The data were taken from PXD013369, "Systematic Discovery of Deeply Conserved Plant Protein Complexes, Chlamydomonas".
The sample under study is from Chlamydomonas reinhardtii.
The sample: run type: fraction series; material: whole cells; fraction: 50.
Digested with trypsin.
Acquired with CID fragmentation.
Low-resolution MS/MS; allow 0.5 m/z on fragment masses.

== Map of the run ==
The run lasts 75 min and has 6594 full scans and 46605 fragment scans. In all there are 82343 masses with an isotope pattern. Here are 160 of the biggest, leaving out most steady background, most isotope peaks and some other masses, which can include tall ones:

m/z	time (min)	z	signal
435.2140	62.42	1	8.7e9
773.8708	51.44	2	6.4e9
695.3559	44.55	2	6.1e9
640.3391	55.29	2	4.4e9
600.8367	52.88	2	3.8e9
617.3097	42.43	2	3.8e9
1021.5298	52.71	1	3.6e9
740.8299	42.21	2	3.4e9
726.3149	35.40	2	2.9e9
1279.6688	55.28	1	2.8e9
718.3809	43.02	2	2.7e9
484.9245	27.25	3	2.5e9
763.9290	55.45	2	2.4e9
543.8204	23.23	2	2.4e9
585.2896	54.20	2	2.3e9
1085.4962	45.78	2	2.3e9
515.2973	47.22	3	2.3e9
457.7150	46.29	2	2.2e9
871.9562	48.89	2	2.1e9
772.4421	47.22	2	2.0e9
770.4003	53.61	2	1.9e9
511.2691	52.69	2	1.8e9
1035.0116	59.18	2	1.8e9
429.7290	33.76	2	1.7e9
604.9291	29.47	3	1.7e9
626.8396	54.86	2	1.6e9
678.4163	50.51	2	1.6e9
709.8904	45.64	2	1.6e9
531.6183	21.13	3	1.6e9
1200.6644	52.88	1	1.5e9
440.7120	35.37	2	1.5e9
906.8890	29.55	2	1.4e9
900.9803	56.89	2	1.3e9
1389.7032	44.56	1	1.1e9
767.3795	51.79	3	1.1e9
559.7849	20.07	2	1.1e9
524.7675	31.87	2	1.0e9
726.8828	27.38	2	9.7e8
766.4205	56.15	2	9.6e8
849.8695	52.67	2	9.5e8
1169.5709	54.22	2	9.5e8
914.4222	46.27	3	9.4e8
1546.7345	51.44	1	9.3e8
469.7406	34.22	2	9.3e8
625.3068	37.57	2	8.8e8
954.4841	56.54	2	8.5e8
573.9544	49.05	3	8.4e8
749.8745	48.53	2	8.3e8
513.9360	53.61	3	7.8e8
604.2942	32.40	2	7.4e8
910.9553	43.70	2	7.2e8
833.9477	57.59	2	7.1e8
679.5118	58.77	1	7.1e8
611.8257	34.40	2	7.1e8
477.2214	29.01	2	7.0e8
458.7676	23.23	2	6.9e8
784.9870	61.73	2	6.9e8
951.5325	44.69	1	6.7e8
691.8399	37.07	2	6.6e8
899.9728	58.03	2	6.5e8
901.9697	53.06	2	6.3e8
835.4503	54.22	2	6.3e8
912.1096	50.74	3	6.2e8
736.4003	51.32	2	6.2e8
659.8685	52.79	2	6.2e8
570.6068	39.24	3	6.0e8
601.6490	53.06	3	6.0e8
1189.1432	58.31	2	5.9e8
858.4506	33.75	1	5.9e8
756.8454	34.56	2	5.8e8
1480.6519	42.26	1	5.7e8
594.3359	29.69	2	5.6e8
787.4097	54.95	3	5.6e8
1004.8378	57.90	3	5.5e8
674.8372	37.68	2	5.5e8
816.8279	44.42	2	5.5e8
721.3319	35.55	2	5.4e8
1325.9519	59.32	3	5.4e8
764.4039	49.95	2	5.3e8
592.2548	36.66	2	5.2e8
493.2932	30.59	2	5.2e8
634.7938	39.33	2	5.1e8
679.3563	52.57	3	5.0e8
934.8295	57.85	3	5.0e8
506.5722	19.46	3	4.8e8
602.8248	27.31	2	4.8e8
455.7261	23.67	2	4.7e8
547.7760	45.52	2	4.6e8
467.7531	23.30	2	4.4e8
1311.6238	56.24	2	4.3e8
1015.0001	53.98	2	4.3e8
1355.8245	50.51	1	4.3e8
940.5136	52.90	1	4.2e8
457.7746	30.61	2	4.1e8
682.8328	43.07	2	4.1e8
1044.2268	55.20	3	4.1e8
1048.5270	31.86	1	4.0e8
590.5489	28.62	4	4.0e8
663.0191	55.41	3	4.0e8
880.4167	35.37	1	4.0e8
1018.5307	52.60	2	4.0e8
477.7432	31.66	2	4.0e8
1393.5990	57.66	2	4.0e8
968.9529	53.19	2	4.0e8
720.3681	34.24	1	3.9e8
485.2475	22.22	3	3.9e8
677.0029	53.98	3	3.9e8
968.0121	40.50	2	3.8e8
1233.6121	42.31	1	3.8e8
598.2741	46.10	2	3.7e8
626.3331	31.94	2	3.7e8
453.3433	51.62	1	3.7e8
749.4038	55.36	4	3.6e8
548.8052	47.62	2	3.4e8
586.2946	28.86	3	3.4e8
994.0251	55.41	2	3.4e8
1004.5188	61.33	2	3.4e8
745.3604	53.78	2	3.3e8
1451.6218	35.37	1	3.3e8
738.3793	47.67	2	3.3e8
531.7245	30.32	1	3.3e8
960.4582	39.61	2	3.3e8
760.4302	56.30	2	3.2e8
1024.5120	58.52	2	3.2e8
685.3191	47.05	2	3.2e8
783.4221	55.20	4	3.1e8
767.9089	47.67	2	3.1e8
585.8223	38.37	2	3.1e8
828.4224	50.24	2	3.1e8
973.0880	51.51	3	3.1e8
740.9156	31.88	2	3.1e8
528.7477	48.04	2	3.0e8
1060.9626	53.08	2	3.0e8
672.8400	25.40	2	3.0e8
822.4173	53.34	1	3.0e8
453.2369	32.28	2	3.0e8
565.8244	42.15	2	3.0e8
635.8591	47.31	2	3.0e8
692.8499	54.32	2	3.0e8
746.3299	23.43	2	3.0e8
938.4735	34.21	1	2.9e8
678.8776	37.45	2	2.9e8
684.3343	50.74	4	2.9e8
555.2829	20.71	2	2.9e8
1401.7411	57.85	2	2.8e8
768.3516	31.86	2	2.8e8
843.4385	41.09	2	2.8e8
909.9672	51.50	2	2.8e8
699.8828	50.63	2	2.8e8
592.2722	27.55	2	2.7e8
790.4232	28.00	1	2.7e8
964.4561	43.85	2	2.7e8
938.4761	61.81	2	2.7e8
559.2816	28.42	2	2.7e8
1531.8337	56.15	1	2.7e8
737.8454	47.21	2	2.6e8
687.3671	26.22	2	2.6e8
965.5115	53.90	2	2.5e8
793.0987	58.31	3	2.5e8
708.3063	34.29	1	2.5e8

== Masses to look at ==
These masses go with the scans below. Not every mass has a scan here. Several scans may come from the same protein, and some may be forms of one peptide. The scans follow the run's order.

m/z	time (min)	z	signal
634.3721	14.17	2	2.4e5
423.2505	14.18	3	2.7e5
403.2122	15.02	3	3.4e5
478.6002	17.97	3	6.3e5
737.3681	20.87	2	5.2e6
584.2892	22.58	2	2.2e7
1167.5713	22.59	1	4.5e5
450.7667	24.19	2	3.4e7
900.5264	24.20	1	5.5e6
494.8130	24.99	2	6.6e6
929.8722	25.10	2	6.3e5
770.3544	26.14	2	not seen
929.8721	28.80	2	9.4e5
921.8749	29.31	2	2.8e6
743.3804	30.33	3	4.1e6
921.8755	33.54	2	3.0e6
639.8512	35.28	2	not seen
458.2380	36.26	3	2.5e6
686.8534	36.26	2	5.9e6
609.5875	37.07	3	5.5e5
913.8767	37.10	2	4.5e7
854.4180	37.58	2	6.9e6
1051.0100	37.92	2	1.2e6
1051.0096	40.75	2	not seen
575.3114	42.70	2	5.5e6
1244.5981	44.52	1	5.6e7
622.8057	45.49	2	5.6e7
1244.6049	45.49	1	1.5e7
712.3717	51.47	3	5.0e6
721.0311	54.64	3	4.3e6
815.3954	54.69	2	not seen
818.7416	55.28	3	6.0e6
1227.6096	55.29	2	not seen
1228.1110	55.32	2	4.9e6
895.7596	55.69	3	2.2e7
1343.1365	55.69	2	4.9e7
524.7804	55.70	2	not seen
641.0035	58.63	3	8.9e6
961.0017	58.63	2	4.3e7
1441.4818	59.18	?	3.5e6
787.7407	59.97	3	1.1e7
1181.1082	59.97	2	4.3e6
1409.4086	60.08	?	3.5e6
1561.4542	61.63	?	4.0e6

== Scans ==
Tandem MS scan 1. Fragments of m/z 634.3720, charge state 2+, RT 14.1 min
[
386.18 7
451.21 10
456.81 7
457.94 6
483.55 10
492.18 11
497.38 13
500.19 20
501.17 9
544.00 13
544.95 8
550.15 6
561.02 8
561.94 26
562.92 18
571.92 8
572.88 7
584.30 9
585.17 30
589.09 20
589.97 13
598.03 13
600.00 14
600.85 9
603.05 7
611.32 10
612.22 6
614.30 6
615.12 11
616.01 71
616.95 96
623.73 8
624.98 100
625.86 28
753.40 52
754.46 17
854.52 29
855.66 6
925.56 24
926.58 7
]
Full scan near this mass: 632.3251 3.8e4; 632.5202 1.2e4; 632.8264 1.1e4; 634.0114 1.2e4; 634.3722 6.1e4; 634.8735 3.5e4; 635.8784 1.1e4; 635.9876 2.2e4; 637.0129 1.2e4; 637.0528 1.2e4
Top candidate: ATAVATPAAKPAAK
Conf.: 99%
Annotation: 753.40: y8, 854.52: y9, 925.56: y10, 584.30: a7, 497.38: y5-NH3 or b6-H2O, 624.98: prec-H2O++, 855.66: y9 iso1, 926.58: y10 iso1

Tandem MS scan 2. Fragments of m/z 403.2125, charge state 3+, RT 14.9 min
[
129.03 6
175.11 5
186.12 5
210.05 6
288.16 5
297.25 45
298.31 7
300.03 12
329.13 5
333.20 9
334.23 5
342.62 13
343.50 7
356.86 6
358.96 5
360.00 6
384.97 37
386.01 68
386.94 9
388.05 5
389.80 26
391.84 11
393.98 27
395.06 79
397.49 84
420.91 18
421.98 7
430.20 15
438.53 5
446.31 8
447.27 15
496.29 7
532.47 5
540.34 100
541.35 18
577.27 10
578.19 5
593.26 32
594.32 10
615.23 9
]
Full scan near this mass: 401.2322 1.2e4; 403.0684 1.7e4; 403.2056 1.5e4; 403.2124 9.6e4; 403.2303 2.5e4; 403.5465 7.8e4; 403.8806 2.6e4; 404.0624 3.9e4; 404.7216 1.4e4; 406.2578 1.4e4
Top candidate: KWDGKPYSAR
Conf.: 99%
Annotation: 175.11: y1, 333.20: y3, 496.29: y4, 593.26: y5, 297.25: y5++, 389.80: y7++, 447.27: y8++, 540.34: y9++, 430.20: b3, 615.23: b5, 356.86: b6++, 397.49: prec-H2O+++, 594.32: y5 iso1

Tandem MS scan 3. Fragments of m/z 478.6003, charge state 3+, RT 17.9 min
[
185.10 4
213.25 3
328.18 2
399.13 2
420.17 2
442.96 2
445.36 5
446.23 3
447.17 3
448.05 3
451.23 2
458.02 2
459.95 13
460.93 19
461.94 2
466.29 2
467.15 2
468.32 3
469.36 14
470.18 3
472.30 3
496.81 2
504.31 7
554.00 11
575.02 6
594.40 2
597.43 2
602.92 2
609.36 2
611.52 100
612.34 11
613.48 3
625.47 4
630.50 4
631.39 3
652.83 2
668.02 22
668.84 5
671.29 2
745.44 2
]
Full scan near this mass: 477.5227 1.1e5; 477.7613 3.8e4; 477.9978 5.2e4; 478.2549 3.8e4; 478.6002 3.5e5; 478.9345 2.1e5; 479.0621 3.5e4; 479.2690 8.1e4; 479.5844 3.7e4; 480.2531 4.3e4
Top candidate: VLDVNPEKVHQR
Conf.: 99%
Annotation: 504.31: y8++, 554.00: y9++, 611.52: y10++, 668.02: y11++, 213.25: b2, 328.18: b3, 630.50: b11++, 185.10: a2

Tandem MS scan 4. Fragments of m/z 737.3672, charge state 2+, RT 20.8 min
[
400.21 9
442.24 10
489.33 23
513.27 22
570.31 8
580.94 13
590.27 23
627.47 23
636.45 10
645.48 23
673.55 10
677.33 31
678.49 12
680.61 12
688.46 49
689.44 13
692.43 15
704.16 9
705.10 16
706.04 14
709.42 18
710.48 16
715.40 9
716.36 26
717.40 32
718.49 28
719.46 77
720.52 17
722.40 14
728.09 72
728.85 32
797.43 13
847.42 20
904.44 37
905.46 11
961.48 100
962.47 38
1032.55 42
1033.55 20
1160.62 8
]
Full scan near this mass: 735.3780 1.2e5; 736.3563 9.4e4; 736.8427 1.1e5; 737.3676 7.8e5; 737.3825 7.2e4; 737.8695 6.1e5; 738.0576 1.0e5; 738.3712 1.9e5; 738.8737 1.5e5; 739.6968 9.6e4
Top candidate: IAEQAGGLGSTGQER
Conf.: 99%
Annotation: 489.33: y4, 590.27: y5, 677.33: y6, 847.42: y8, 904.44: y9, 961.48: y10, 1032.55: y11, 1160.62: y12, 580.94: y12++, 645.48: y13++, 442.24: b4, 513.27: b5, 570.31: b6, 797.43: b9, 716.36: y7-H2O, 722.40: b8-H2O, 728.09: prec-H2O++, 678.49: y6 iso1, 905.46: y9 iso1, 962.47: y10 iso1, 1033.55: y11 iso1

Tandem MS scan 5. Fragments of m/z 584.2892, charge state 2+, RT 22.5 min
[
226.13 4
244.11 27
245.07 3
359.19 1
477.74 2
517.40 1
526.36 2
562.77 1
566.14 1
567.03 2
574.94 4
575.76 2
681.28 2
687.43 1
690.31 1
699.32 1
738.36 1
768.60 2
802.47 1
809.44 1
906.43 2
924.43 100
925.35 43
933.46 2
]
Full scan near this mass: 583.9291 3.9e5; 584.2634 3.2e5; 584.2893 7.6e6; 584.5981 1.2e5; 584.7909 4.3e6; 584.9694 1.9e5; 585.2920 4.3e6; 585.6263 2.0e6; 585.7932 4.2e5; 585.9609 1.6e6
Top candidate: AYMDSLKDPK
Conf.: 99%
Annotation: 244.11: y2, 359.19: y3, 681.28: b6, 809.44: b7, 924.43: b8, 226.13: y2-H2O, 925.35: b8 iso1

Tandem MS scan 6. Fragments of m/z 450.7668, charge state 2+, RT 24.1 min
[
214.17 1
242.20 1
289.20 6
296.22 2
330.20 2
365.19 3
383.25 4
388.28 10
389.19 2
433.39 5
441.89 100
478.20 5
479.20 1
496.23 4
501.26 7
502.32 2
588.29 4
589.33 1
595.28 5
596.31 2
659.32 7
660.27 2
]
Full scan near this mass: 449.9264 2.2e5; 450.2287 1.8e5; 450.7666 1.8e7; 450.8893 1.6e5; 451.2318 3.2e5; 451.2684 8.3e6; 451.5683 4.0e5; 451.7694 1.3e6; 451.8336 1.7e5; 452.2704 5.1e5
Top candidate: QIASLVNR
Conf.: 99%
Annotation: 289.20: y2, 388.28: y3, 501.26: y4, 588.29: y5, 659.32: y6, 383.25: b4-NH3, 496.23: b5-NH3, 595.28: b6-NH3, 441.89: prec-H2O++, 389.19: y3 iso1, 502.32: y4 iso1, 589.33: y5 iso1, 596.31: b6-NH3 iso1, 660.27: y6 iso1

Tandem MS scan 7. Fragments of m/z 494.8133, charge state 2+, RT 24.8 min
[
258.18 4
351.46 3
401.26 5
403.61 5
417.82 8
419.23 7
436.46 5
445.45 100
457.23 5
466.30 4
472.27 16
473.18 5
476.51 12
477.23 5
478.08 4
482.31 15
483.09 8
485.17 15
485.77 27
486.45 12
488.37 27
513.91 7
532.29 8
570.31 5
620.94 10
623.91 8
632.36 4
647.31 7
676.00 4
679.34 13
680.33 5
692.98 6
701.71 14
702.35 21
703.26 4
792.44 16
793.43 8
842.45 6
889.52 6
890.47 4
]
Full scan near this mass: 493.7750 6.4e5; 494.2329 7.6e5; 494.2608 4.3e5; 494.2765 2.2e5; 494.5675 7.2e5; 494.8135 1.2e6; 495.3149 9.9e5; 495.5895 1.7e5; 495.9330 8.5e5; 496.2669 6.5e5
Top candidate: VPLFIGSKK
Conf.: 99%
Annotation: 419.23: y4, 532.29: y5, 679.34: y6, 792.44: y7, 889.52: y8, 445.45: y8++, 457.23: b4, 570.31: b5, 842.45: b8, 258.18: y2-NH3, 401.26: y4-H2O, 485.77: prec-H2O++, 680.33: y6 iso1, 793.43: y7 iso1, 890.47: y8 iso1

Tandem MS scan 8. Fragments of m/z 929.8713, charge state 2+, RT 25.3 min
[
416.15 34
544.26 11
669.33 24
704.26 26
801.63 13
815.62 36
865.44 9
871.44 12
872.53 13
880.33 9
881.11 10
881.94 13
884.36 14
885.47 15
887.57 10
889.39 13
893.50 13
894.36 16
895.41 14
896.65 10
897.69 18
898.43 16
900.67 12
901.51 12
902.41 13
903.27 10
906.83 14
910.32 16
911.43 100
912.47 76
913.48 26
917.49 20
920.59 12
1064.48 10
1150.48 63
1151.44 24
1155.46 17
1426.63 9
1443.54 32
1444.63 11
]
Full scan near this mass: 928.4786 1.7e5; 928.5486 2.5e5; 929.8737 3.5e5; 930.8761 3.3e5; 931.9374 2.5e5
Top candidate: M[+15.9949]MEQC[+57.0215]VM[+15.9949]NVC[+57.0215]QPGSR
Conf.: 60%
Could also be: MM[+15.9949]EQC[+57.0215]VM[+15.9949]NVC[+57.0215]QPGSR (confidence 30%)
Same sequence; the site is what is uncertain.
Annotation for the leading candidate: 416.15: y4, 544.26: y5, 704.26: y6, 917.49: y8, 1064.48: y9, 1155.46: b9, 1443.54: b11, 1426.63: b11-NH3, 1444.63: b11 iso1

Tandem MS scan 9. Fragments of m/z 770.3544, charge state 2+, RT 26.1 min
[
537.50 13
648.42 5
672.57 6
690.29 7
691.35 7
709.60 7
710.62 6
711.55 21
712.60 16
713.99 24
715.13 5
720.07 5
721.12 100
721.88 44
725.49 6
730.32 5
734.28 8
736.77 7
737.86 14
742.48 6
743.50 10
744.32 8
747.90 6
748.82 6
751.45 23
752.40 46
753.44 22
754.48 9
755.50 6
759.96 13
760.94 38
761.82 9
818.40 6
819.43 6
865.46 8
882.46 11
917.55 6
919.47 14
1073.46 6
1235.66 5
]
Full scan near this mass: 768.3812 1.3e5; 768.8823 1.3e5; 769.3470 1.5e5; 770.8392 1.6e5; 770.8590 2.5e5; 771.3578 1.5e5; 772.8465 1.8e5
Top candidate: ATAFSGADGAEVSGGSR
Conf.: 60%
Annotation: 691.35: y7, 819.43: y9, 721.12: b8, 760.94: prec-H2O++

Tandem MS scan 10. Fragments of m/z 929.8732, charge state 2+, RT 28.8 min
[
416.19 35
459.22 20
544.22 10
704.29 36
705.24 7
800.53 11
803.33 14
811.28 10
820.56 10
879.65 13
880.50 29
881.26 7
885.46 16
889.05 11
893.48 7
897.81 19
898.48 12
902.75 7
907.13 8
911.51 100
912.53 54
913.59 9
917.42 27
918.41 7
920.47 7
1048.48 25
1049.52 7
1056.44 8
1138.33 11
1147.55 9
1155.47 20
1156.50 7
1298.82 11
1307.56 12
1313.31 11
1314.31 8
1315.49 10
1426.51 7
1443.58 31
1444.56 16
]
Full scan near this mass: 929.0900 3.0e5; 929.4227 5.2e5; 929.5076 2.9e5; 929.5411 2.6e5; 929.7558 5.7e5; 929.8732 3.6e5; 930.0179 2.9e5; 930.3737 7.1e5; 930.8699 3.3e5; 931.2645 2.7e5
Top candidate: M[+15.9949]M[+15.9949]EQC[+57.0215]VMNVC[+57.0215]QPGSR
Conf.: 99%
Annotation: 416.19: y4, 544.22: y5, 704.29: y6, 803.33: y7, 917.42: y8, 459.22: y8++, 1048.48: y9, 1147.55: y10, 1307.56: y11, 811.28: b6, 1056.44: b8, 1155.47: b9, 1315.49: b10, 1443.58: b11, 1138.33: b9-NH3, 1426.51: b11-NH3, 705.24: y6 iso1, 918.41: y8 iso1, 1049.52: y9 iso1, 1156.50: b9 iso1, 1444.56: b11 iso1

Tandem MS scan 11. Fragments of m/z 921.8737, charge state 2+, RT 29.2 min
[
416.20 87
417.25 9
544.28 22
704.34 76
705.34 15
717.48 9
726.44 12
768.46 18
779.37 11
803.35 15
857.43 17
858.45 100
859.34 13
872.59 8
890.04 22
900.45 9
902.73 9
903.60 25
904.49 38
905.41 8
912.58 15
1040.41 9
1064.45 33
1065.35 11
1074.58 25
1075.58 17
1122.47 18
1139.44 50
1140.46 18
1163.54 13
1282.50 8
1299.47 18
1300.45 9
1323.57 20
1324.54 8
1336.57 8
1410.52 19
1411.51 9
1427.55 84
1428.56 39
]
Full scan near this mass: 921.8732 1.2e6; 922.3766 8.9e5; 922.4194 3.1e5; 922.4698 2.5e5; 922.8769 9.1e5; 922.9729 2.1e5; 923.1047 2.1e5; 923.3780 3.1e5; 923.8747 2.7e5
Against scan 10, the neutral mass is about 16.00 Da lighter. The peaks in common include scan 10's y4, y5, y6 and y7. Moved by the same mass: that scan's b8 to 1040.41, b9 to 1139.44, b10 to 1299.47, b11 to 1427.55.
Top candidate: MMEQC[+57.0215]VM[+15.9949]NVC[+57.0215]QPGSR
Conf.: 99%
Annotation: 416.20: y4, 544.28: y5, 704.34: y6, 803.35: y7, 1064.45: y9, 1163.54: y10, 1323.57: y11, 726.44: y12++, 779.37: b6, 1040.41: b8, 1139.44: b9, 1299.47: b10, 1427.55: b11, 900.45: y8-NH3, 717.48: y12-H2O++, 1122.47: b9-NH3, 1282.50: b10-NH3, 1410.52: b11-NH3, 417.25: y4 iso1, 705.34: y6 iso1, 1065.35: y9 iso1, 1140.46: b9 iso1, 1300.45: b10 iso1, 1324.54: y11 iso1, 1411.51: b11-NH3 iso1, 1428.56: b11 iso1

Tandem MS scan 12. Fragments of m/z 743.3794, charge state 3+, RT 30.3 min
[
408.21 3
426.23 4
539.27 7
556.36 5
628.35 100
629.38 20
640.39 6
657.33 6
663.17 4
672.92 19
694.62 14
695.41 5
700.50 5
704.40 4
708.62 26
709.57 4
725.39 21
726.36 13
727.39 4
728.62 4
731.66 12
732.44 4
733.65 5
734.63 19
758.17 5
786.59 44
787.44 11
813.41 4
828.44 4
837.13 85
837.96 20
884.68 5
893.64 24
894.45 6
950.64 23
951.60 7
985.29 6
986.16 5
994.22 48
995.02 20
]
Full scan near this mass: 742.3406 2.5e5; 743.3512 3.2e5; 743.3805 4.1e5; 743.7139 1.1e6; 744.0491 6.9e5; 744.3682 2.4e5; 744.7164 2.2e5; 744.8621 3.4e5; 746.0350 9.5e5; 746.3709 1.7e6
Top candidate: AGISNLTGVAGNQNVQGEDQKK
Conf.: 90%
Annotation: 704.40: y6, 672.92: y12++, 708.62: y13++, 758.17: y14++, 786.59: y15++, 837.13: y16++, 893.64: y17++, 950.64: y18++, 994.22: y19++, 556.36: b6, 657.33: b7, 813.41: b9, 426.23: b5-NH3, 539.27: b6-NH3

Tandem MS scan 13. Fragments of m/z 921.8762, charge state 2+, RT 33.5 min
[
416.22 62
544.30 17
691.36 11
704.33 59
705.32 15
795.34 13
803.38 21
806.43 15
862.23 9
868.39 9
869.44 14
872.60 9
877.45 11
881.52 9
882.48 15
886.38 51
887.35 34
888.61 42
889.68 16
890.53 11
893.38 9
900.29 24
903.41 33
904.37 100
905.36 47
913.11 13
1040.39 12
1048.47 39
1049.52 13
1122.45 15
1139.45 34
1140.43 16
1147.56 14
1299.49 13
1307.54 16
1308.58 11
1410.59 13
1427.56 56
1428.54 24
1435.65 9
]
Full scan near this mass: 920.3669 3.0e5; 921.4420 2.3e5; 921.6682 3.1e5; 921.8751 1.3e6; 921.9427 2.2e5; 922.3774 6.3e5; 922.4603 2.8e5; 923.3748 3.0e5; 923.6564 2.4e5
Same precursor as scan 11, but 4 min later. A modification may sit on another residue here, which would move the fragments between the two sites. Recurring here: scan 11's b8, b9, b10, b11, y4, y5, y6 and y7.
Top candidate: MM[+15.9949]EQC[+57.0215]VMNVC[+57.0215]QPGSR
Conf.: 55%
Could also be: M[+15.9949]MEQC[+57.0215]VMNVC[+57.0215]QPGSR (confidence 40%)
Same sequence; the site is what is uncertain.
Annotation for the leading candidate: 416.22: y4, 544.30: y5, 704.33: y6, 803.38: y7, 1048.47: y9, 1147.56: y10, 1307.54: y11, 1435.65: y12, 795.34: b6, 1040.39: b8, 1139.45: b9, 1299.49: b10, 1427.56: b11, 1122.45: b9-NH3, 1410.59: b11-NH3, 913.11: prec-H2O++, 705.32: y6 iso1, 1049.52: y9 iso1, 1140.43: b9 iso1, 1308.58: y11 iso1, 1428.54: b11 iso1

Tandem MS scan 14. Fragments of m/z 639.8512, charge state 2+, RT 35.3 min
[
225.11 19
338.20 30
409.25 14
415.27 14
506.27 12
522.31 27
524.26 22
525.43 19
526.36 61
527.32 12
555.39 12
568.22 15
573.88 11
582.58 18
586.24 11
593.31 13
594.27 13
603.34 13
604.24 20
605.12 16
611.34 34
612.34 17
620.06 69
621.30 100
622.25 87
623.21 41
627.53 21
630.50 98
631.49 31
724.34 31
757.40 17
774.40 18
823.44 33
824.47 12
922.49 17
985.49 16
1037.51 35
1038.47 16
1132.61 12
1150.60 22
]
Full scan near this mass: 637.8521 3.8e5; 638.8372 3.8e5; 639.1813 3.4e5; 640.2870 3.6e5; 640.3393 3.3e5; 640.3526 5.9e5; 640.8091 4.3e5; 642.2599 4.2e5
Top candidate: KLDVVSN[+0.9840]EVFK
Conf.: 98%
Annotation: 522.31: y4, 724.34: y6, 823.44: y7, 922.49: y8, 1037.51: y9, 1150.60: y10, 555.39: b5, 757.40: b7, 985.49: b9, 1132.61: b10, 225.11: b2-NH3, 630.50: prec-H2O++, 824.47: y7 iso1, 1038.47: y9 iso1

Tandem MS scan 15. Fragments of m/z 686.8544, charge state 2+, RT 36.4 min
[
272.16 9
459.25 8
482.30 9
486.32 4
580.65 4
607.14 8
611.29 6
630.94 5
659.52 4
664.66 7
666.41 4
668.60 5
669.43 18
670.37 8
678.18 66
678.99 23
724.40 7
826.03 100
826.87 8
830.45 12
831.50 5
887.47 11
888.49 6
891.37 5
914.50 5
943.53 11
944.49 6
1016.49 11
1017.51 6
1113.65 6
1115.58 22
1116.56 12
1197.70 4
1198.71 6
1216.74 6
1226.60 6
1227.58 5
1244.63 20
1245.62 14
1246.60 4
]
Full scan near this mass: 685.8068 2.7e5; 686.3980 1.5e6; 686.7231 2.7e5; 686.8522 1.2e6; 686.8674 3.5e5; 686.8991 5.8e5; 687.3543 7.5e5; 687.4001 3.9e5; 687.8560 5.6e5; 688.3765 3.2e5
Top candidate: KEVEYLESFTK
Conf.: 99%
Annotation: 482.30: y4, 611.29: y5, 724.40: y6, 887.47: y7, 1016.49: y8, 1115.58: y9, 1244.63: y10, 486.32: b4, 891.37: b7, 1198.71: a10, 678.18: prec-H2O++, 888.49: y7 iso1, 1017.51: y8 iso1, 1116.56: y9 iso1, 1245.62: y10 iso1

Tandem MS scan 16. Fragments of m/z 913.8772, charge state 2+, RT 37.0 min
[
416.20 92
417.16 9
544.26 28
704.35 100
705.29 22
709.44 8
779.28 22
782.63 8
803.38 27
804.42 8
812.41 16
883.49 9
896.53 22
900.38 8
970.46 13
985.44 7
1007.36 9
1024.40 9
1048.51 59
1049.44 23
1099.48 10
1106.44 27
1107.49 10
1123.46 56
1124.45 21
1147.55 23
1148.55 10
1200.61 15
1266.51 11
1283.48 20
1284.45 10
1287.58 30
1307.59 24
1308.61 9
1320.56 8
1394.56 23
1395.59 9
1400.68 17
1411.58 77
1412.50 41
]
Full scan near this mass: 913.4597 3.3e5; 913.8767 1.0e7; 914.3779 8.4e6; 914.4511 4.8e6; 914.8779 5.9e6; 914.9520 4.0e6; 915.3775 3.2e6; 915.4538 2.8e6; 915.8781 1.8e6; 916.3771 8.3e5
Compared with scan 11, the neutral mass is about 15.99 Da lighter. Recurring here: scan 11's b6, y4, y5, y6 and y7. Shifted by that mass: scan 11's b8 to 1024.40, b9 to 1123.46, b10 to 1283.48, b11 to 1411.58, y9 to 1048.51.
Top candidate: MMEQC[+57.0215]VMNVC[+57.0215]QPGSR
Conf.: 99%
Annotation: 416.20: y4, 544.26: y5, 704.35: y6, 803.38: y7, 1048.51: y9, 1147.55: y10, 1307.59: y11, 782.63: y13++, 779.28: b6, 1024.40: b8, 1123.46: b9, 1283.48: b10, 1411.58: b11, 900.38: y8-NH3, 709.44: y12-H2O++, 1007.36: b8-NH3, 1106.44: b9-NH3, 1266.51: b10-NH3, 1394.56: b11-NH3, 417.16: y4 iso1, 705.29: y6 iso1, 804.42: y7 iso1, 1049.44: y9 iso1, 1107.49: b9-NH3 iso1, 1124.45: b9 iso1, 1148.55: y10 iso1, 1284.45: b10 iso1, 1308.61: y11 iso1, 1395.59: b11-NH3 iso1, 1412.50: b11 iso1

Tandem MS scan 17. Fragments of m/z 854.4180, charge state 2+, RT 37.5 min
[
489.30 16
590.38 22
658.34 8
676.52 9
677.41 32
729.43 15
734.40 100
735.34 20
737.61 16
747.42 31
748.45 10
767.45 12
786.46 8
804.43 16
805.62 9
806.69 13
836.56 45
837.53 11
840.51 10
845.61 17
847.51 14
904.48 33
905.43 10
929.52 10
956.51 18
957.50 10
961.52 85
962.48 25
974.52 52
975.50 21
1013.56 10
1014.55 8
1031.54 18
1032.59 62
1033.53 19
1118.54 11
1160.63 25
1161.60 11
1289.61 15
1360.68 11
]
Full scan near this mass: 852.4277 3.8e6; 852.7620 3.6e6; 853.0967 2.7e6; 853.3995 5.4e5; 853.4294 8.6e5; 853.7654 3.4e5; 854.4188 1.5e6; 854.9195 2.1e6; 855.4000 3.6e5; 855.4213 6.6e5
Compared with scan 4, the neutral mass is about 234.10 Da heavier. Recurring here: scan 4's y4, y5, y6, y8, y9, y10, y11 and y12. Moved by the same mass: scan 4's b4 to 676.52 (b6 here), b5 to 747.42 (b7 here), b6 to 804.43 (b8 here), b9 to 1031.54 (b11 here).
Top candidate: SFIAEQAGGLGSTGQER
Conf.: 99%
Annotation: 489.30: y4, 590.38: y5, 677.41: y6, 734.40: y7, 847.51: y8, 904.48: y9, 961.52: y10, 1032.59: y11, 1160.63: y12, 1289.61: y13, 1360.68: y14, 737.61: y15++, 676.52: b6, 747.42: b7, 804.43: b8, 974.52: b10, 1031.54: b11, 1118.54: b12, 658.34: b6-H2O, 729.43: b7-H2O, 786.46: b8-H2O, 956.51: b10-H2O, 1013.56: b11-H2O, 845.61: prec-H2O++, 735.34: y7 iso1, 748.45: b7 iso1, 805.62: b8 iso1, 905.43: y9 iso1, 962.48: y10 iso1, 975.50: b10 iso1, 1033.53: y11 iso1, 1161.60: y12 iso1

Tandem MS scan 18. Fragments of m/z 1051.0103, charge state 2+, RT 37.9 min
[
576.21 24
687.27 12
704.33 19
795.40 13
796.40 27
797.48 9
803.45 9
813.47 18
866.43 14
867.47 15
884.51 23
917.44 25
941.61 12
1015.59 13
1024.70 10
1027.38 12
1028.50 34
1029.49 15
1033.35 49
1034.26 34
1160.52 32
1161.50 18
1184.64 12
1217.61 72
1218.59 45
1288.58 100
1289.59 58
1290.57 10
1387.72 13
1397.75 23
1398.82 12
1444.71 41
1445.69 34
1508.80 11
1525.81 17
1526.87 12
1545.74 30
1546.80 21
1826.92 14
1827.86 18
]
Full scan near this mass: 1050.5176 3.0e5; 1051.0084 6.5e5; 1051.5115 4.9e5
Top candidate: AGISNLTGVAGN[+0.9840]QNVQGEDQK
Conf.: 60%
Could also be: AGISNLTGVAGNQ[+0.9840]NVQGEDQK (confidence 35%)
Same sequence; the site is what is uncertain.
Annotation for the leading candidate: 576.21: y5, 704.33: y6, 803.45: y7, 917.44: y8, 1160.52: y10, 1217.61: y11, 1288.58: y12, 1387.72: y13, 1444.71: y14, 1545.74: y15, 1015.59: y20++, 813.47: b9, 884.51: b10, 941.61: b11, 1184.64: b13, 1397.75: b15, 1525.81: b16, 1826.92: b19, 687.27: y6-NH3, 1028.50: y9-NH3, 795.40: b9-H2O, 796.40: b9-NH3, 866.43: b10-H2O, 867.47: b10-NH3, 1508.80: b16-NH3, 797.48: b9-NH3 iso1, 1029.49: y9-NH3 iso1, 1161.50: y10 iso1, 1218.59: y11 iso1, 1289.59: y12 iso1, 1398.82: b15 iso1, 1445.69: y14 iso1, 1526.87: b16 iso1, 1546.80: y15 iso1, 1827.86: b19 iso1

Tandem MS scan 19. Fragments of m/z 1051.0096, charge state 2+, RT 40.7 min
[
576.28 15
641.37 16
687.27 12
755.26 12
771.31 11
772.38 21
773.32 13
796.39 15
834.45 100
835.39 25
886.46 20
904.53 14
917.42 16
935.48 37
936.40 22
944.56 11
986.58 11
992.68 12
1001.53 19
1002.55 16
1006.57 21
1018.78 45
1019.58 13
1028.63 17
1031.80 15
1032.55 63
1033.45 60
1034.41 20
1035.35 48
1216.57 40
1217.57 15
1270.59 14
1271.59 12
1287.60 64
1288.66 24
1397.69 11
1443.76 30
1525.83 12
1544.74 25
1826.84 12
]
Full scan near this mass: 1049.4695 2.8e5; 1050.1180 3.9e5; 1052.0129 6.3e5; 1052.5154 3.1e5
Top candidate: AGISN[+0.9840]LTGVAGNQNVQGEDQK
Conf.: 75%
Annotation: 576.28: y5, 917.42: y8, 1216.57: y11, 1287.60: y12, 1443.76: y14, 1544.74: y15, 1397.69: b15, 1525.83: b16, 1826.84: b19, 687.27: y6-NH3, 1270.59: y12-NH3, 1006.57: y20-H2O++, 641.37: b7-NH3, 796.39: b9-H2O, 1217.57: y11 iso1, 1271.59: y12-NH3 iso1, 1288.66: y12 iso1

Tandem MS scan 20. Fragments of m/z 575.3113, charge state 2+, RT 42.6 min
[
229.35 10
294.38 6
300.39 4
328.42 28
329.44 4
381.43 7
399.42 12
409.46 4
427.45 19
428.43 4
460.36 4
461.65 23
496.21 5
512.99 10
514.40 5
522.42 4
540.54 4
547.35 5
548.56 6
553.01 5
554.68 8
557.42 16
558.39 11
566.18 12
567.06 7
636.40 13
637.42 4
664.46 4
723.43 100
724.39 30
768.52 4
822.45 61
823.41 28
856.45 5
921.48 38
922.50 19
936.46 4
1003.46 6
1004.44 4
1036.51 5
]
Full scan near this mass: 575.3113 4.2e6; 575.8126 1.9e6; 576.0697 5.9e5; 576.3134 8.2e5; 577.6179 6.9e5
Against scan 14, the neutral mass is about 129.08 Da lighter. Shared peaks include scan 14's y4. Moved by the same mass: that scan's b9 to 856.45 (b8 here), b10 to 1003.46 (b9 here).
Top candidate: LDVVSNEVFK
Conf.: 99%
Annotation: 294.38: y2, 522.42: y4, 636.40: y5, 723.43: y6, 822.45: y7, 921.48: y8, 461.65: y8++, 1036.51: y9, 229.35: b2, 328.42: b3, 427.45: b4, 514.40: b5, 856.45: b8, 1003.46: b9, 409.46: b4-H2O, 496.21: b5-H2O, 300.39: a3, 399.42: a4, 566.18: prec-H2O++, 428.43: b4 iso1, 637.42: y5 iso1, 724.39: y6 iso1, 823.41: y7 iso1, 922.50: y8 iso1, 1004.44: b9 iso1

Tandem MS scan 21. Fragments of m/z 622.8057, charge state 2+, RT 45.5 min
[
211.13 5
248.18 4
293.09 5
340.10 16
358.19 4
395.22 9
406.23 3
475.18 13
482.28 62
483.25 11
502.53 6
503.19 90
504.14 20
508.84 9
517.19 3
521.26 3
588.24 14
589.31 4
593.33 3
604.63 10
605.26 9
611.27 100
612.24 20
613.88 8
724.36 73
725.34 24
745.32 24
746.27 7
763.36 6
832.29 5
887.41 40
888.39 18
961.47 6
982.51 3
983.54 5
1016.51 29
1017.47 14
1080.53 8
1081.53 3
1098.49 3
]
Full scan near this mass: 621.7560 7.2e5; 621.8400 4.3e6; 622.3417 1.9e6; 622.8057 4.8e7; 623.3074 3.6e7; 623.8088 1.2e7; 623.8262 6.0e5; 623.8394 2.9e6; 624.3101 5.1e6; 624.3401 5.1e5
Compared with scan 15, this peptide measures about 128.10 Da lighter. Shared peaks include scan 15's y4, y5, y6, y7 and y8. Shifted by that mass: scan 15's b4 to 358.19 (b3 here), b7 to 763.36 (b6 here).
Top candidate: EVEYLESFTK
Conf.: 99%
Annotation: 248.18: y2, 395.22: y3, 482.28: y4, 611.27: y5, 724.36: y6, 887.41: y7, 1016.51: y8, 508.84: y8++, 358.19: b3, 521.26: b4, 763.36: b6, 593.33: y5-H2O, 211.13: b2-H2O, 340.10: b3-H2O, 503.19: b4-H2O, 745.32: b6-H2O, 832.29: b7-H2O, 1080.53: b9-H2O, 613.88: prec-H2O++, 483.25: y4 iso1, 504.14: b4-H2O iso1, 612.24: y5 iso1, 725.34: y6 iso1, 746.27: b6-H2O iso1, 888.39: y7 iso1, 1017.47: y8 iso1, 1081.53: b9-H2O iso1

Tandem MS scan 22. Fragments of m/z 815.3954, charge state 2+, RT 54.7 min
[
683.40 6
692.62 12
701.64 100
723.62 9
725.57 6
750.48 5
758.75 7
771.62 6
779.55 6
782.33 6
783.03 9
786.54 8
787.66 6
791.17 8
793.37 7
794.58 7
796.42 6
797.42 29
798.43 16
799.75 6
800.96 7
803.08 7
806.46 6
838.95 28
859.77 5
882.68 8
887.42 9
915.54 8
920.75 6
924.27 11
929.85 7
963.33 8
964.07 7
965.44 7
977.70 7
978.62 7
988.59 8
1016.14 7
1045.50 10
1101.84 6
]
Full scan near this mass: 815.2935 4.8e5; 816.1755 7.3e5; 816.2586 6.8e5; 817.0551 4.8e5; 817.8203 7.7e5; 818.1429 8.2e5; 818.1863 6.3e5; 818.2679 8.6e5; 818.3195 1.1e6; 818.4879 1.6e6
Top candidate: DLPDGSGPGDLGGLFGR
Conf.: 90%
Annotation: 988.59: y10, 1045.50: y11, 701.64: y15++, 796.42: b9

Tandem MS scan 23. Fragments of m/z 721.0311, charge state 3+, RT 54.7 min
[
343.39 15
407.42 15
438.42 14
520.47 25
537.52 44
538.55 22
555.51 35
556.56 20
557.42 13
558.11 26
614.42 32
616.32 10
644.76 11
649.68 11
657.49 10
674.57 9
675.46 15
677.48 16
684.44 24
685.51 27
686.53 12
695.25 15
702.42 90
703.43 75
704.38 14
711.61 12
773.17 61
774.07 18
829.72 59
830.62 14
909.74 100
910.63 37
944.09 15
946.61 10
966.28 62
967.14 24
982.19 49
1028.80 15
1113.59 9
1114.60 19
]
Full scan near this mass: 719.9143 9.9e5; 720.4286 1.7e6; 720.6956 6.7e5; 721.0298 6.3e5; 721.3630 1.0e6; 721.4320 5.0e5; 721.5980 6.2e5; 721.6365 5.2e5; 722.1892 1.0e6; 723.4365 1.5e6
Top candidate: NDLC[+57.0215]ISGALHSVDQYLNIK as its M+1 isotope
Conf.: 65%
Annotation: 773.17: y14++, 829.72: y15++, 909.74: y16++, 966.28: y17++, 616.32: b5

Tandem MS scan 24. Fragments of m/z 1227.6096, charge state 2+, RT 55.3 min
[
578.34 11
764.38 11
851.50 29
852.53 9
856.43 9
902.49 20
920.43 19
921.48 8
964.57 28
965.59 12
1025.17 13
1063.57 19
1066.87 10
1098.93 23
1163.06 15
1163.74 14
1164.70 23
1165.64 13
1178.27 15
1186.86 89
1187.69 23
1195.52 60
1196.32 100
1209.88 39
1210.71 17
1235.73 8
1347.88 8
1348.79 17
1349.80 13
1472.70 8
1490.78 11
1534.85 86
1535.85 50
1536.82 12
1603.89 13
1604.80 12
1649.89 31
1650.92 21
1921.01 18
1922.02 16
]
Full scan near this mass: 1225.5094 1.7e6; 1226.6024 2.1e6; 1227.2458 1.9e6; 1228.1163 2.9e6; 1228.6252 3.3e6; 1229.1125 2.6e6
Top candidate: EEM[+15.9949]KGTIDGELATVISSVSLAC[+57.0215]K
Conf.: 99%
Annotation: 578.34: y5, 764.38: y7, 851.50: y8, 964.57: y9, 1063.57: y10, 1164.70: y11, 1235.73: y12, 1348.79: y13, 1534.85: y15, 1649.89: y16, 1921.01: y19, 1025.17: y20++, 1098.93: y21++, 1163.06: y22++, 920.43: b8, 1490.78: b14, 1603.89: b15, 902.49: b8-H2O, 1472.70: b14-H2O, 852.53: y8 iso1, 921.48: b8 iso1, 965.59: y9 iso1, 1165.64: y11 iso1, 1349.80: y13 iso1, 1535.85: y15 iso1, 1604.80: b15 iso1, 1650.92: y16 iso1, 1922.02: y19 iso1

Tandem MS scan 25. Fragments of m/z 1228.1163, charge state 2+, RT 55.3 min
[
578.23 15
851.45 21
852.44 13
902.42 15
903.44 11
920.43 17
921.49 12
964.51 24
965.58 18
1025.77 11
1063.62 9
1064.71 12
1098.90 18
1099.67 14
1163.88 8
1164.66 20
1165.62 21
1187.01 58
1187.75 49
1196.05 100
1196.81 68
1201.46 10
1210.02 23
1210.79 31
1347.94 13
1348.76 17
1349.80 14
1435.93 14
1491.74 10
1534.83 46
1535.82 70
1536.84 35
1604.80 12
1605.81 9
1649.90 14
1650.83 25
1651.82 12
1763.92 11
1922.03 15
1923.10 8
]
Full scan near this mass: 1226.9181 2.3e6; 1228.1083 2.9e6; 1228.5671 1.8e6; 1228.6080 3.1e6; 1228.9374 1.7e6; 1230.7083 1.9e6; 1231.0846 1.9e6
Top candidate: EEM[+15.9949]KGTIDGELATVISSVSLAC[+57.0215]K as its M+1 isotope
Conf.: 90%
Annotation: 578.23: y5, 851.45: y8, 964.51: y9, 1063.62: y10, 1164.66: y11, 1348.76: y13, 1534.83: y15, 1649.90: y16, 1098.90: y21++, 920.43: b8, 902.42: b8-H2O, 1201.46: b11-H2O, 852.44: y8 iso1, 921.49: b8 iso1, 965.58: y9 iso1, 1349.80: y13 iso1

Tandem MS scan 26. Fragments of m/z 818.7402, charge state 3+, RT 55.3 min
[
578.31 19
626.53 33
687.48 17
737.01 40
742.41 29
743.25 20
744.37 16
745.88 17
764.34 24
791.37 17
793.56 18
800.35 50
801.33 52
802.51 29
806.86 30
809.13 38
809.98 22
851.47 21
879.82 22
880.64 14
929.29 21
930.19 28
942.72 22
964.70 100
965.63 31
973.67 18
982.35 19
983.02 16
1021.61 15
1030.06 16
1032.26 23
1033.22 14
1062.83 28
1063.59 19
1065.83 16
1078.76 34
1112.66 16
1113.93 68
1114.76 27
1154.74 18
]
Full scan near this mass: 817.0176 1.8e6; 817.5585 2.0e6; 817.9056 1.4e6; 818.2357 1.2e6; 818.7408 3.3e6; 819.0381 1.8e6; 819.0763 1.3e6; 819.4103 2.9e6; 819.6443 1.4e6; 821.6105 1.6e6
Same neutral mass as scan 24, at another charge and at about the same time. The peaks in common include that scan's y5, y7, y8 and y9.
Top candidate: EEM[+15.9949]KGTIDGELATVISSVSLAC[+57.0215]K
Conf.: 90%
Annotation: 578.31: y5, 764.34: y7, 851.47: y8, 964.70: y9, 745.88: b14++, 982.35: b19++, 687.48: b13-H2O++, 737.01: b14-H2O++, 793.56: b15-H2O++, 930.19: b18-H2O++, 973.67: b19-H2O++, 1030.06: b20-H2O++, 965.63: y9 iso1

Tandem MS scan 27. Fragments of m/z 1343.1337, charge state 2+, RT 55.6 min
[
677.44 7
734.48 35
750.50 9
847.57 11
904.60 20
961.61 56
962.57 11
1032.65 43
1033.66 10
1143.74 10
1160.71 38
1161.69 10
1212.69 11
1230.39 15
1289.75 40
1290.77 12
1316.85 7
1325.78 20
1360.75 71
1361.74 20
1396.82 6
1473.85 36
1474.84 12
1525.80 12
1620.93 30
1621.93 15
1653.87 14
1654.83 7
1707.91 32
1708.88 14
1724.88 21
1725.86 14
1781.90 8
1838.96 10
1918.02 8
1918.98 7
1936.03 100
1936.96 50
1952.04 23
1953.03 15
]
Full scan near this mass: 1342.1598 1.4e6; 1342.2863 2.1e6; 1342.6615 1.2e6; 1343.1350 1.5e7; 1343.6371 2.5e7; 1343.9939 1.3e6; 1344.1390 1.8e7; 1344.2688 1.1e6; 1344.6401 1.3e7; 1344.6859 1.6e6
Compared with scan 17, this peptide measures about 977.43 Da heavier. Recurring here: scan 17's y6, y7, y9, y10, y11, y12, y13 and y14. Shifted by that mass: scan 17's b6 to 1653.87 (b14 here), b7 to 1724.88 (b15 here), b8 to 1781.90 (b16 here), b10 to 1952.04 (b18 here).
Top candidate: LLYEC[+57.0215]APMSFIAEQAGGLGSTGQER
Conf.: 99%
Annotation: 677.44: y6, 734.48: y7, 904.60: y9, 961.61: y10, 1032.65: y11, 1160.71: y12, 1289.75: y13, 1360.75: y14, 1473.85: y15, 1620.93: y16, 1707.91: y17, 1936.03: y19, 1230.39: y23++, 750.50: b6, 1212.69: b10, 1325.78: b11, 1396.82: b12, 1525.80: b13, 1653.87: b14, 1724.88: b15, 1781.90: b16, 1952.04: b18, 1143.74: y12-NH3, 1918.02: y19-H2O, 847.57: y8 or b7, 1838.96: y18 or b17, 962.57: y10 iso1, 1033.66: y11 iso1, 1161.69: y12 iso1, 1290.77: y13 iso1, 1361.74: y14 iso1, 1474.84: y15 iso1, 1621.93: y16 iso1, 1654.83: b14 iso1, 1708.88: y17 iso1, 1725.86: b15 iso1, 1936.96: y19 iso1, 1953.03: b18 iso1

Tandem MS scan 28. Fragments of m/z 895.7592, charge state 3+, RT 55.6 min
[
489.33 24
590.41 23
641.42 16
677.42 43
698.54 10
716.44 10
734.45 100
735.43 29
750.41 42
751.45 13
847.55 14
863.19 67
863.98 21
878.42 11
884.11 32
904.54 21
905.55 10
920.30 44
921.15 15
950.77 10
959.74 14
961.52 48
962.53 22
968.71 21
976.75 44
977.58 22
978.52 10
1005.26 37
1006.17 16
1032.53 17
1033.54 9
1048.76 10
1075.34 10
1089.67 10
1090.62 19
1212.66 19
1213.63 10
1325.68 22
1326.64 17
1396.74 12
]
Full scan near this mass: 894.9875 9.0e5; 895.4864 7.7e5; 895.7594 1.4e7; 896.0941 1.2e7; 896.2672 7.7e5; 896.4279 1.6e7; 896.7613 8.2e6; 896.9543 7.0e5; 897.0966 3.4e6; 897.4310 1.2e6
Same neutral mass as scan 27, at another charge and at about the same time. The peaks in common include that scan's b10, b11, b12, y6, y7, y9, y10 and y11.
Top candidate: LLYEC[+57.0215]APMSFIAEQAGGLGSTGQER
Conf.: 99%
Annotation: 489.33: y4, 590.41: y5, 677.42: y6, 734.45: y7, 847.55: y8, 904.54: y9, 961.52: y10, 1032.53: y11, 968.71: y19++, 750.41: b6, 1212.66: b10, 1325.68: b11, 1396.74: b12, 863.19: b15++, 976.75: b18++, 1005.26: b19++, 1048.76: b20++, 716.44: y7-H2O, 959.74: y19-H2O++, 920.30: y18++ or b17++, 735.43: y7 iso1, 751.45: b6 iso1, 905.55: y9 iso1, 962.53: y10 iso1, 1033.54: y11 iso1, 1213.63: b10 iso1, 1326.64: b11 iso1

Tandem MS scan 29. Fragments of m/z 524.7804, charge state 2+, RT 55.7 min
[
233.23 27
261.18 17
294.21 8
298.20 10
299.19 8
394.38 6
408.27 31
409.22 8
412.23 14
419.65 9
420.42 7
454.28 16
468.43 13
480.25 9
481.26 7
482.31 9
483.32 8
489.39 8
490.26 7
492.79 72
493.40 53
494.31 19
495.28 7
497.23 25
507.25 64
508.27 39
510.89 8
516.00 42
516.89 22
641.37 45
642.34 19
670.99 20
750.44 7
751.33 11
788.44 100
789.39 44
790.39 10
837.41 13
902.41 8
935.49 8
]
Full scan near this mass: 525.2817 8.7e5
Top candidate: M[+15.9949]LFFSLFK
Conf.: 99%
Annotation: 294.21: y2, 494.31: y4, 641.37: y5, 788.44: y6, 261.18: b2, 408.27: b3, 642.34: b5, 902.41: b7, 233.23: a2, 516.00: prec-H2O++, 409.22: b3 iso1, 495.28: y4 iso1, 789.39: y6 iso1

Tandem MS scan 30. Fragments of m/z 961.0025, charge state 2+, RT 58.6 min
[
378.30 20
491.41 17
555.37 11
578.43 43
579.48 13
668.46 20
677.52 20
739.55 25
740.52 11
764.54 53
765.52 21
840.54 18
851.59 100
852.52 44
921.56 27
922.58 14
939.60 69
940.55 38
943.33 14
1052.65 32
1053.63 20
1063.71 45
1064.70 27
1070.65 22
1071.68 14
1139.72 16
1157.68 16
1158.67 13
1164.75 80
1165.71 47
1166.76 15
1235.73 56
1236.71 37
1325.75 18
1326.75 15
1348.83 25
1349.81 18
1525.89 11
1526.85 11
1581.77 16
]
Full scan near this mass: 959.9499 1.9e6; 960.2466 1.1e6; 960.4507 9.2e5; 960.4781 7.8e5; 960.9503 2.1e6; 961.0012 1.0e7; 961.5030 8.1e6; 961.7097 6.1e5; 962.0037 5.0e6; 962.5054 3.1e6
Relative to scan 26, this peptide measures about 533.21 Da lighter. Recurring here: scan 26's y5, y7 and y8.
Top candidate: GTIDGELATVISSVSLAC[+57.0215]K
Conf.: 99%
Annotation: 378.30: y3, 491.41: y4, 578.43: y5, 677.52: y6, 764.54: y7, 851.59: y8, 1063.71: y10, 1164.75: y11, 1235.73: y12, 1348.83: y13, 1070.65: b11, 1157.68: b12, 555.37: b6-H2O, 668.46: b7-H2O, 840.54: b9-H2O, 939.60: b10-H2O, 1052.65: b11-H2O, 1139.72: b12-H2O, 1325.75: b14-H2O, 1525.89: b16-H2O, 739.55: b8-H2O or y14++, 579.48: y5 iso1, 765.52: y7 iso1, 852.52: y8 iso1, 940.55: b10-H2O iso1, 1053.63: b11-H2O iso1, 1064.70: y10 iso1, 1071.68: b11 iso1, 1158.67: b12 iso1, 1165.71: y11 iso1, 1236.71: y12 iso1, 1326.75: b14-H2O iso1, 1349.81: y13 iso1

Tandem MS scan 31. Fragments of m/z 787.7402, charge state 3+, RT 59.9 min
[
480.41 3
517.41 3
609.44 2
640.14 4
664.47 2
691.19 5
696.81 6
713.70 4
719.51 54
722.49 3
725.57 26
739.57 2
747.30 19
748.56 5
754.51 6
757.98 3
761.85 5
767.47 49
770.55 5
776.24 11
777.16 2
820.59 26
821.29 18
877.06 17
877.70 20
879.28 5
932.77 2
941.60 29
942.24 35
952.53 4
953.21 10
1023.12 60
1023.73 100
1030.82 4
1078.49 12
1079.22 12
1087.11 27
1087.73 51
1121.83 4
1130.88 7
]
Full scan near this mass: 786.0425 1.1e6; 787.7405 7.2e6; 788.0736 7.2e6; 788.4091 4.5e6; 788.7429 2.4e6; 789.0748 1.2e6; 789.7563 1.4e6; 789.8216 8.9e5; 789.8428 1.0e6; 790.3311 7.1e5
Top candidate: TSQYELFTLTTWLLKEEMK
Conf.: 99%
Annotation: 664.47: y5, 640.14: y10++, 747.30: y12++, 820.59: y13++, 877.06: y14++, 941.60: y15++, 1023.12: y16++, 1087.11: y17++, 1130.88: y18++, 609.44: b5, 722.49: b6, 952.53: b8-H2O, 1078.49: y17-H2O++ or y17-NH3++

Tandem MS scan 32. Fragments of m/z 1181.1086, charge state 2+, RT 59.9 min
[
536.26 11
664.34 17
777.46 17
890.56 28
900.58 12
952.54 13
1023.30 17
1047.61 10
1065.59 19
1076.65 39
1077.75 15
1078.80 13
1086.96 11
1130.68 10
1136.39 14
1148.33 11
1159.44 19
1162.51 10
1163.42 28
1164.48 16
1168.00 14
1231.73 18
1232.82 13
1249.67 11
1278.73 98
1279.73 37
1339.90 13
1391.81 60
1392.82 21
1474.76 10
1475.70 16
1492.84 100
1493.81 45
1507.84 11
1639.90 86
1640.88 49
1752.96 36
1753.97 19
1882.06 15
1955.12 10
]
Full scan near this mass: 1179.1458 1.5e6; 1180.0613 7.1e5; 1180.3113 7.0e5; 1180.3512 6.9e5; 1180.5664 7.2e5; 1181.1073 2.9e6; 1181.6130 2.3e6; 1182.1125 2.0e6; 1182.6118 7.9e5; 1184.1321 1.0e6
The same neutral mass as scan 31, at another charge and at about the same time. The peaks in common include scan 31's y5, y16++ and y18++.
Top candidate: TSQYELFTLTTWLLKEEMK
Conf.: 99%
Annotation: 536.26: y4, 664.34: y5, 777.46: y6, 890.56: y7, 1076.65: y8, 1278.73: y10, 1391.81: y11, 1492.84: y12, 1639.90: y13, 1752.96: y14, 1882.06: y15, 1023.30: y16++, 1130.68: y18++, 1955.12: b16, 1474.76: y12-H2O, 952.54: b8-H2O, 1065.59: b9-H2O, 1077.75: y8 iso1, 1279.73: y10 iso1, 1392.82: y11 iso1, 1493.81: y12 iso1, 1640.88: y13 iso1, 1753.97: y14 iso1

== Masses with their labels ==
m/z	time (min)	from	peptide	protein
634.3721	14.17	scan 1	ATAVATPAAKPAAK	fructose-bisphosphatase (A8IKQ0)
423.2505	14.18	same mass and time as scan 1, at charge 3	ATAVATPAAKPAAK	fructose-bisphosphatase (A8IKQ0)
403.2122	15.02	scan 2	KWDGKPYSAR	fructose-bisphosphatase (A8IKQ0)
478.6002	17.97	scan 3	VLDVNPEKVHQR	fructose-bisphosphatase (A8IKQ0)
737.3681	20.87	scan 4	IAEQAGGLGSTGQER	fructose-bisphosphatase (A8IKQ0)
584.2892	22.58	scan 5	AYMDSLKDPK	fructose-bisphosphatase (A8IKQ0)
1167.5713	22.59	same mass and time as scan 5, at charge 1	AYMDSLKDPK	fructose-bisphosphatase (A8IKQ0)
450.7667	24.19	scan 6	QIASLVNR	fructose-bisphosphatase (A8IKQ0)
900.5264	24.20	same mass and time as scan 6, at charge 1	QIASLVNR	fructose-bisphosphatase (A8IKQ0)
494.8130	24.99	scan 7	VPLFIGSKK	fructose-bisphosphatase (A8IKQ0)
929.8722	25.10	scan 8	M[+15.9949]MEQC[+57.0215]VM[+15.9949]NVC[+57.0215]QPGSR (site uncertain)	fructose-bisphosphatase (A8IKQ0)
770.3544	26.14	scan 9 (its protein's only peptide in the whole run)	ATAFSGADGAEVSGGSR (uncertain)	Peptidase M14 domain-containing protein (A8JB30), if the peptide is right (rests on one peptide)
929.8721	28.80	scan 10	M[+15.9949]M[+15.9949]EQC[+57.0215]VMNVC[+57.0215]QPGSR	fructose-bisphosphatase (A8IKQ0)
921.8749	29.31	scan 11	MMEQC[+57.0215]VM[+15.9949]NVC[+57.0215]QPGSR	fructose-bisphosphatase (A8IKQ0)
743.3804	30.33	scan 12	AGISNLTGVAGNQNVQGEDQKK	fructose-bisphosphatase (A8IKQ0)
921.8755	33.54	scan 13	MM[+15.9949]EQC[+57.0215]VMNVC[+57.0215]QPGSR (site uncertain)	fructose-bisphosphatase (A8IKQ0)
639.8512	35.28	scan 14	KLDVVSN[+0.9840]EVFK	fructose-bisphosphatase (A8IKQ0)
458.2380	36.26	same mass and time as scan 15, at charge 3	KEVEYLESFTK	fructose-bisphosphatase (A8IKQ0)
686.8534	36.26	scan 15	KEVEYLESFTK	fructose-bisphosphatase (A8IKQ0)
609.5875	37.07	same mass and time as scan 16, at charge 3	MMEQC[+57.0215]VMNVC[+57.0215]QPGSR	fructose-bisphosphatase (A8IKQ0)
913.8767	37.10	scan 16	MMEQC[+57.0215]VMNVC[+57.0215]QPGSR	fructose-bisphosphatase (A8IKQ0)
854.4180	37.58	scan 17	SFIAEQAGGLGSTGQER	fructose-bisphosphatase (A8IKQ0)
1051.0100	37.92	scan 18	AGISNLTGVAGN[+0.9840]QNVQGEDQK (site uncertain)	fructose-bisphosphatase (A8IKQ0)
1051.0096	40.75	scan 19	AGISN[+0.9840]LTGVAGNQNVQGEDQK (uncertain)	fructose-bisphosphatase (A8IKQ0), if the peptide is right
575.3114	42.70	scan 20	LDVVSNEVFK	fructose-bisphosphatase (A8IKQ0)
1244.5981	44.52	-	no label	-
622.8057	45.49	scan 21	EVEYLESFTK	fructose-bisphosphatase (A8IKQ0)
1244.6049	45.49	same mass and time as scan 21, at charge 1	EVEYLESFTK	fructose-bisphosphatase (A8IKQ0)
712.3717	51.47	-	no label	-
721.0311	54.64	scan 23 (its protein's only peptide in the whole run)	NDLC[+57.0215]ISGALHSVDQYLNIK as its M+1 isotope (uncertain)	Sm-like protein LSM2 (A8IIA2), if the peptide is right (rests on one peptide)
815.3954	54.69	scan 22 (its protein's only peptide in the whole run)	DLPDGSGPGDLGGLFGR	SET domain-containing protein (A0A2K3CTQ7) (rests on one peptide)
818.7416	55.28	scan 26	EEM[+15.9949]KGTIDGELATVISSVSLAC[+57.0215]K	fructose-bisphosphatase (A8IKQ0)
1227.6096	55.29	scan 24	EEM[+15.9949]KGTIDGELATVISSVSLAC[+57.0215]K	fructose-bisphosphatase (A8IKQ0)
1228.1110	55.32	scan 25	EEM[+15.9949]KGTIDGELATVISSVSLAC[+57.0215]K as its M+1 isotope	fructose-bisphosphatase (A8IKQ0)
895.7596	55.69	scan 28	LLYEC[+57.0215]APMSFIAEQAGGLGSTGQER	fructose-bisphosphatase (A8IKQ0)
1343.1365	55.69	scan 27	LLYEC[+57.0215]APMSFIAEQAGGLGSTGQER	fructose-bisphosphatase (A8IKQ0)
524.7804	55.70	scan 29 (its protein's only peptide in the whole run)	M[+15.9949]LFFSLFK	Sm-like protein LSM2 (A8IIA2) (rests on one peptide)
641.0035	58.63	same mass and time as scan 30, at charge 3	GTIDGELATVISSVSLAC[+57.0215]K	fructose-bisphosphatase (A8IKQ0)
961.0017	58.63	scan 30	GTIDGELATVISSVSLAC[+57.0215]K	fructose-bisphosphatase (A8IKQ0)
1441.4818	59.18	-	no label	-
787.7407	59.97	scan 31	TSQYELFTLTTWLLKEEMK	fructose-bisphosphatase (A8IKQ0)
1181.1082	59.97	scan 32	TSQYELFTLTTWLLKEEMK	fructose-bisphosphatase (A8IKQ0)
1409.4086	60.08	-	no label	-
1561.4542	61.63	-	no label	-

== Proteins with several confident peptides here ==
- Scans 1, 2, 3, 4, 5, 6, 7, 8, 10, 11, 12, 13, 14, 15, 16, 17, 18, 20, 21, 24, 25, 26, 27, 28, 30, 31 and 32: 19 peptides of fructose-bisphosphatase (CHLRE_12g510650v5, A8IKQ0). These scans cover residues 59-150, 224-238, 305-324 and 358-413 of its 415 residues. Scan 19 may belong here too.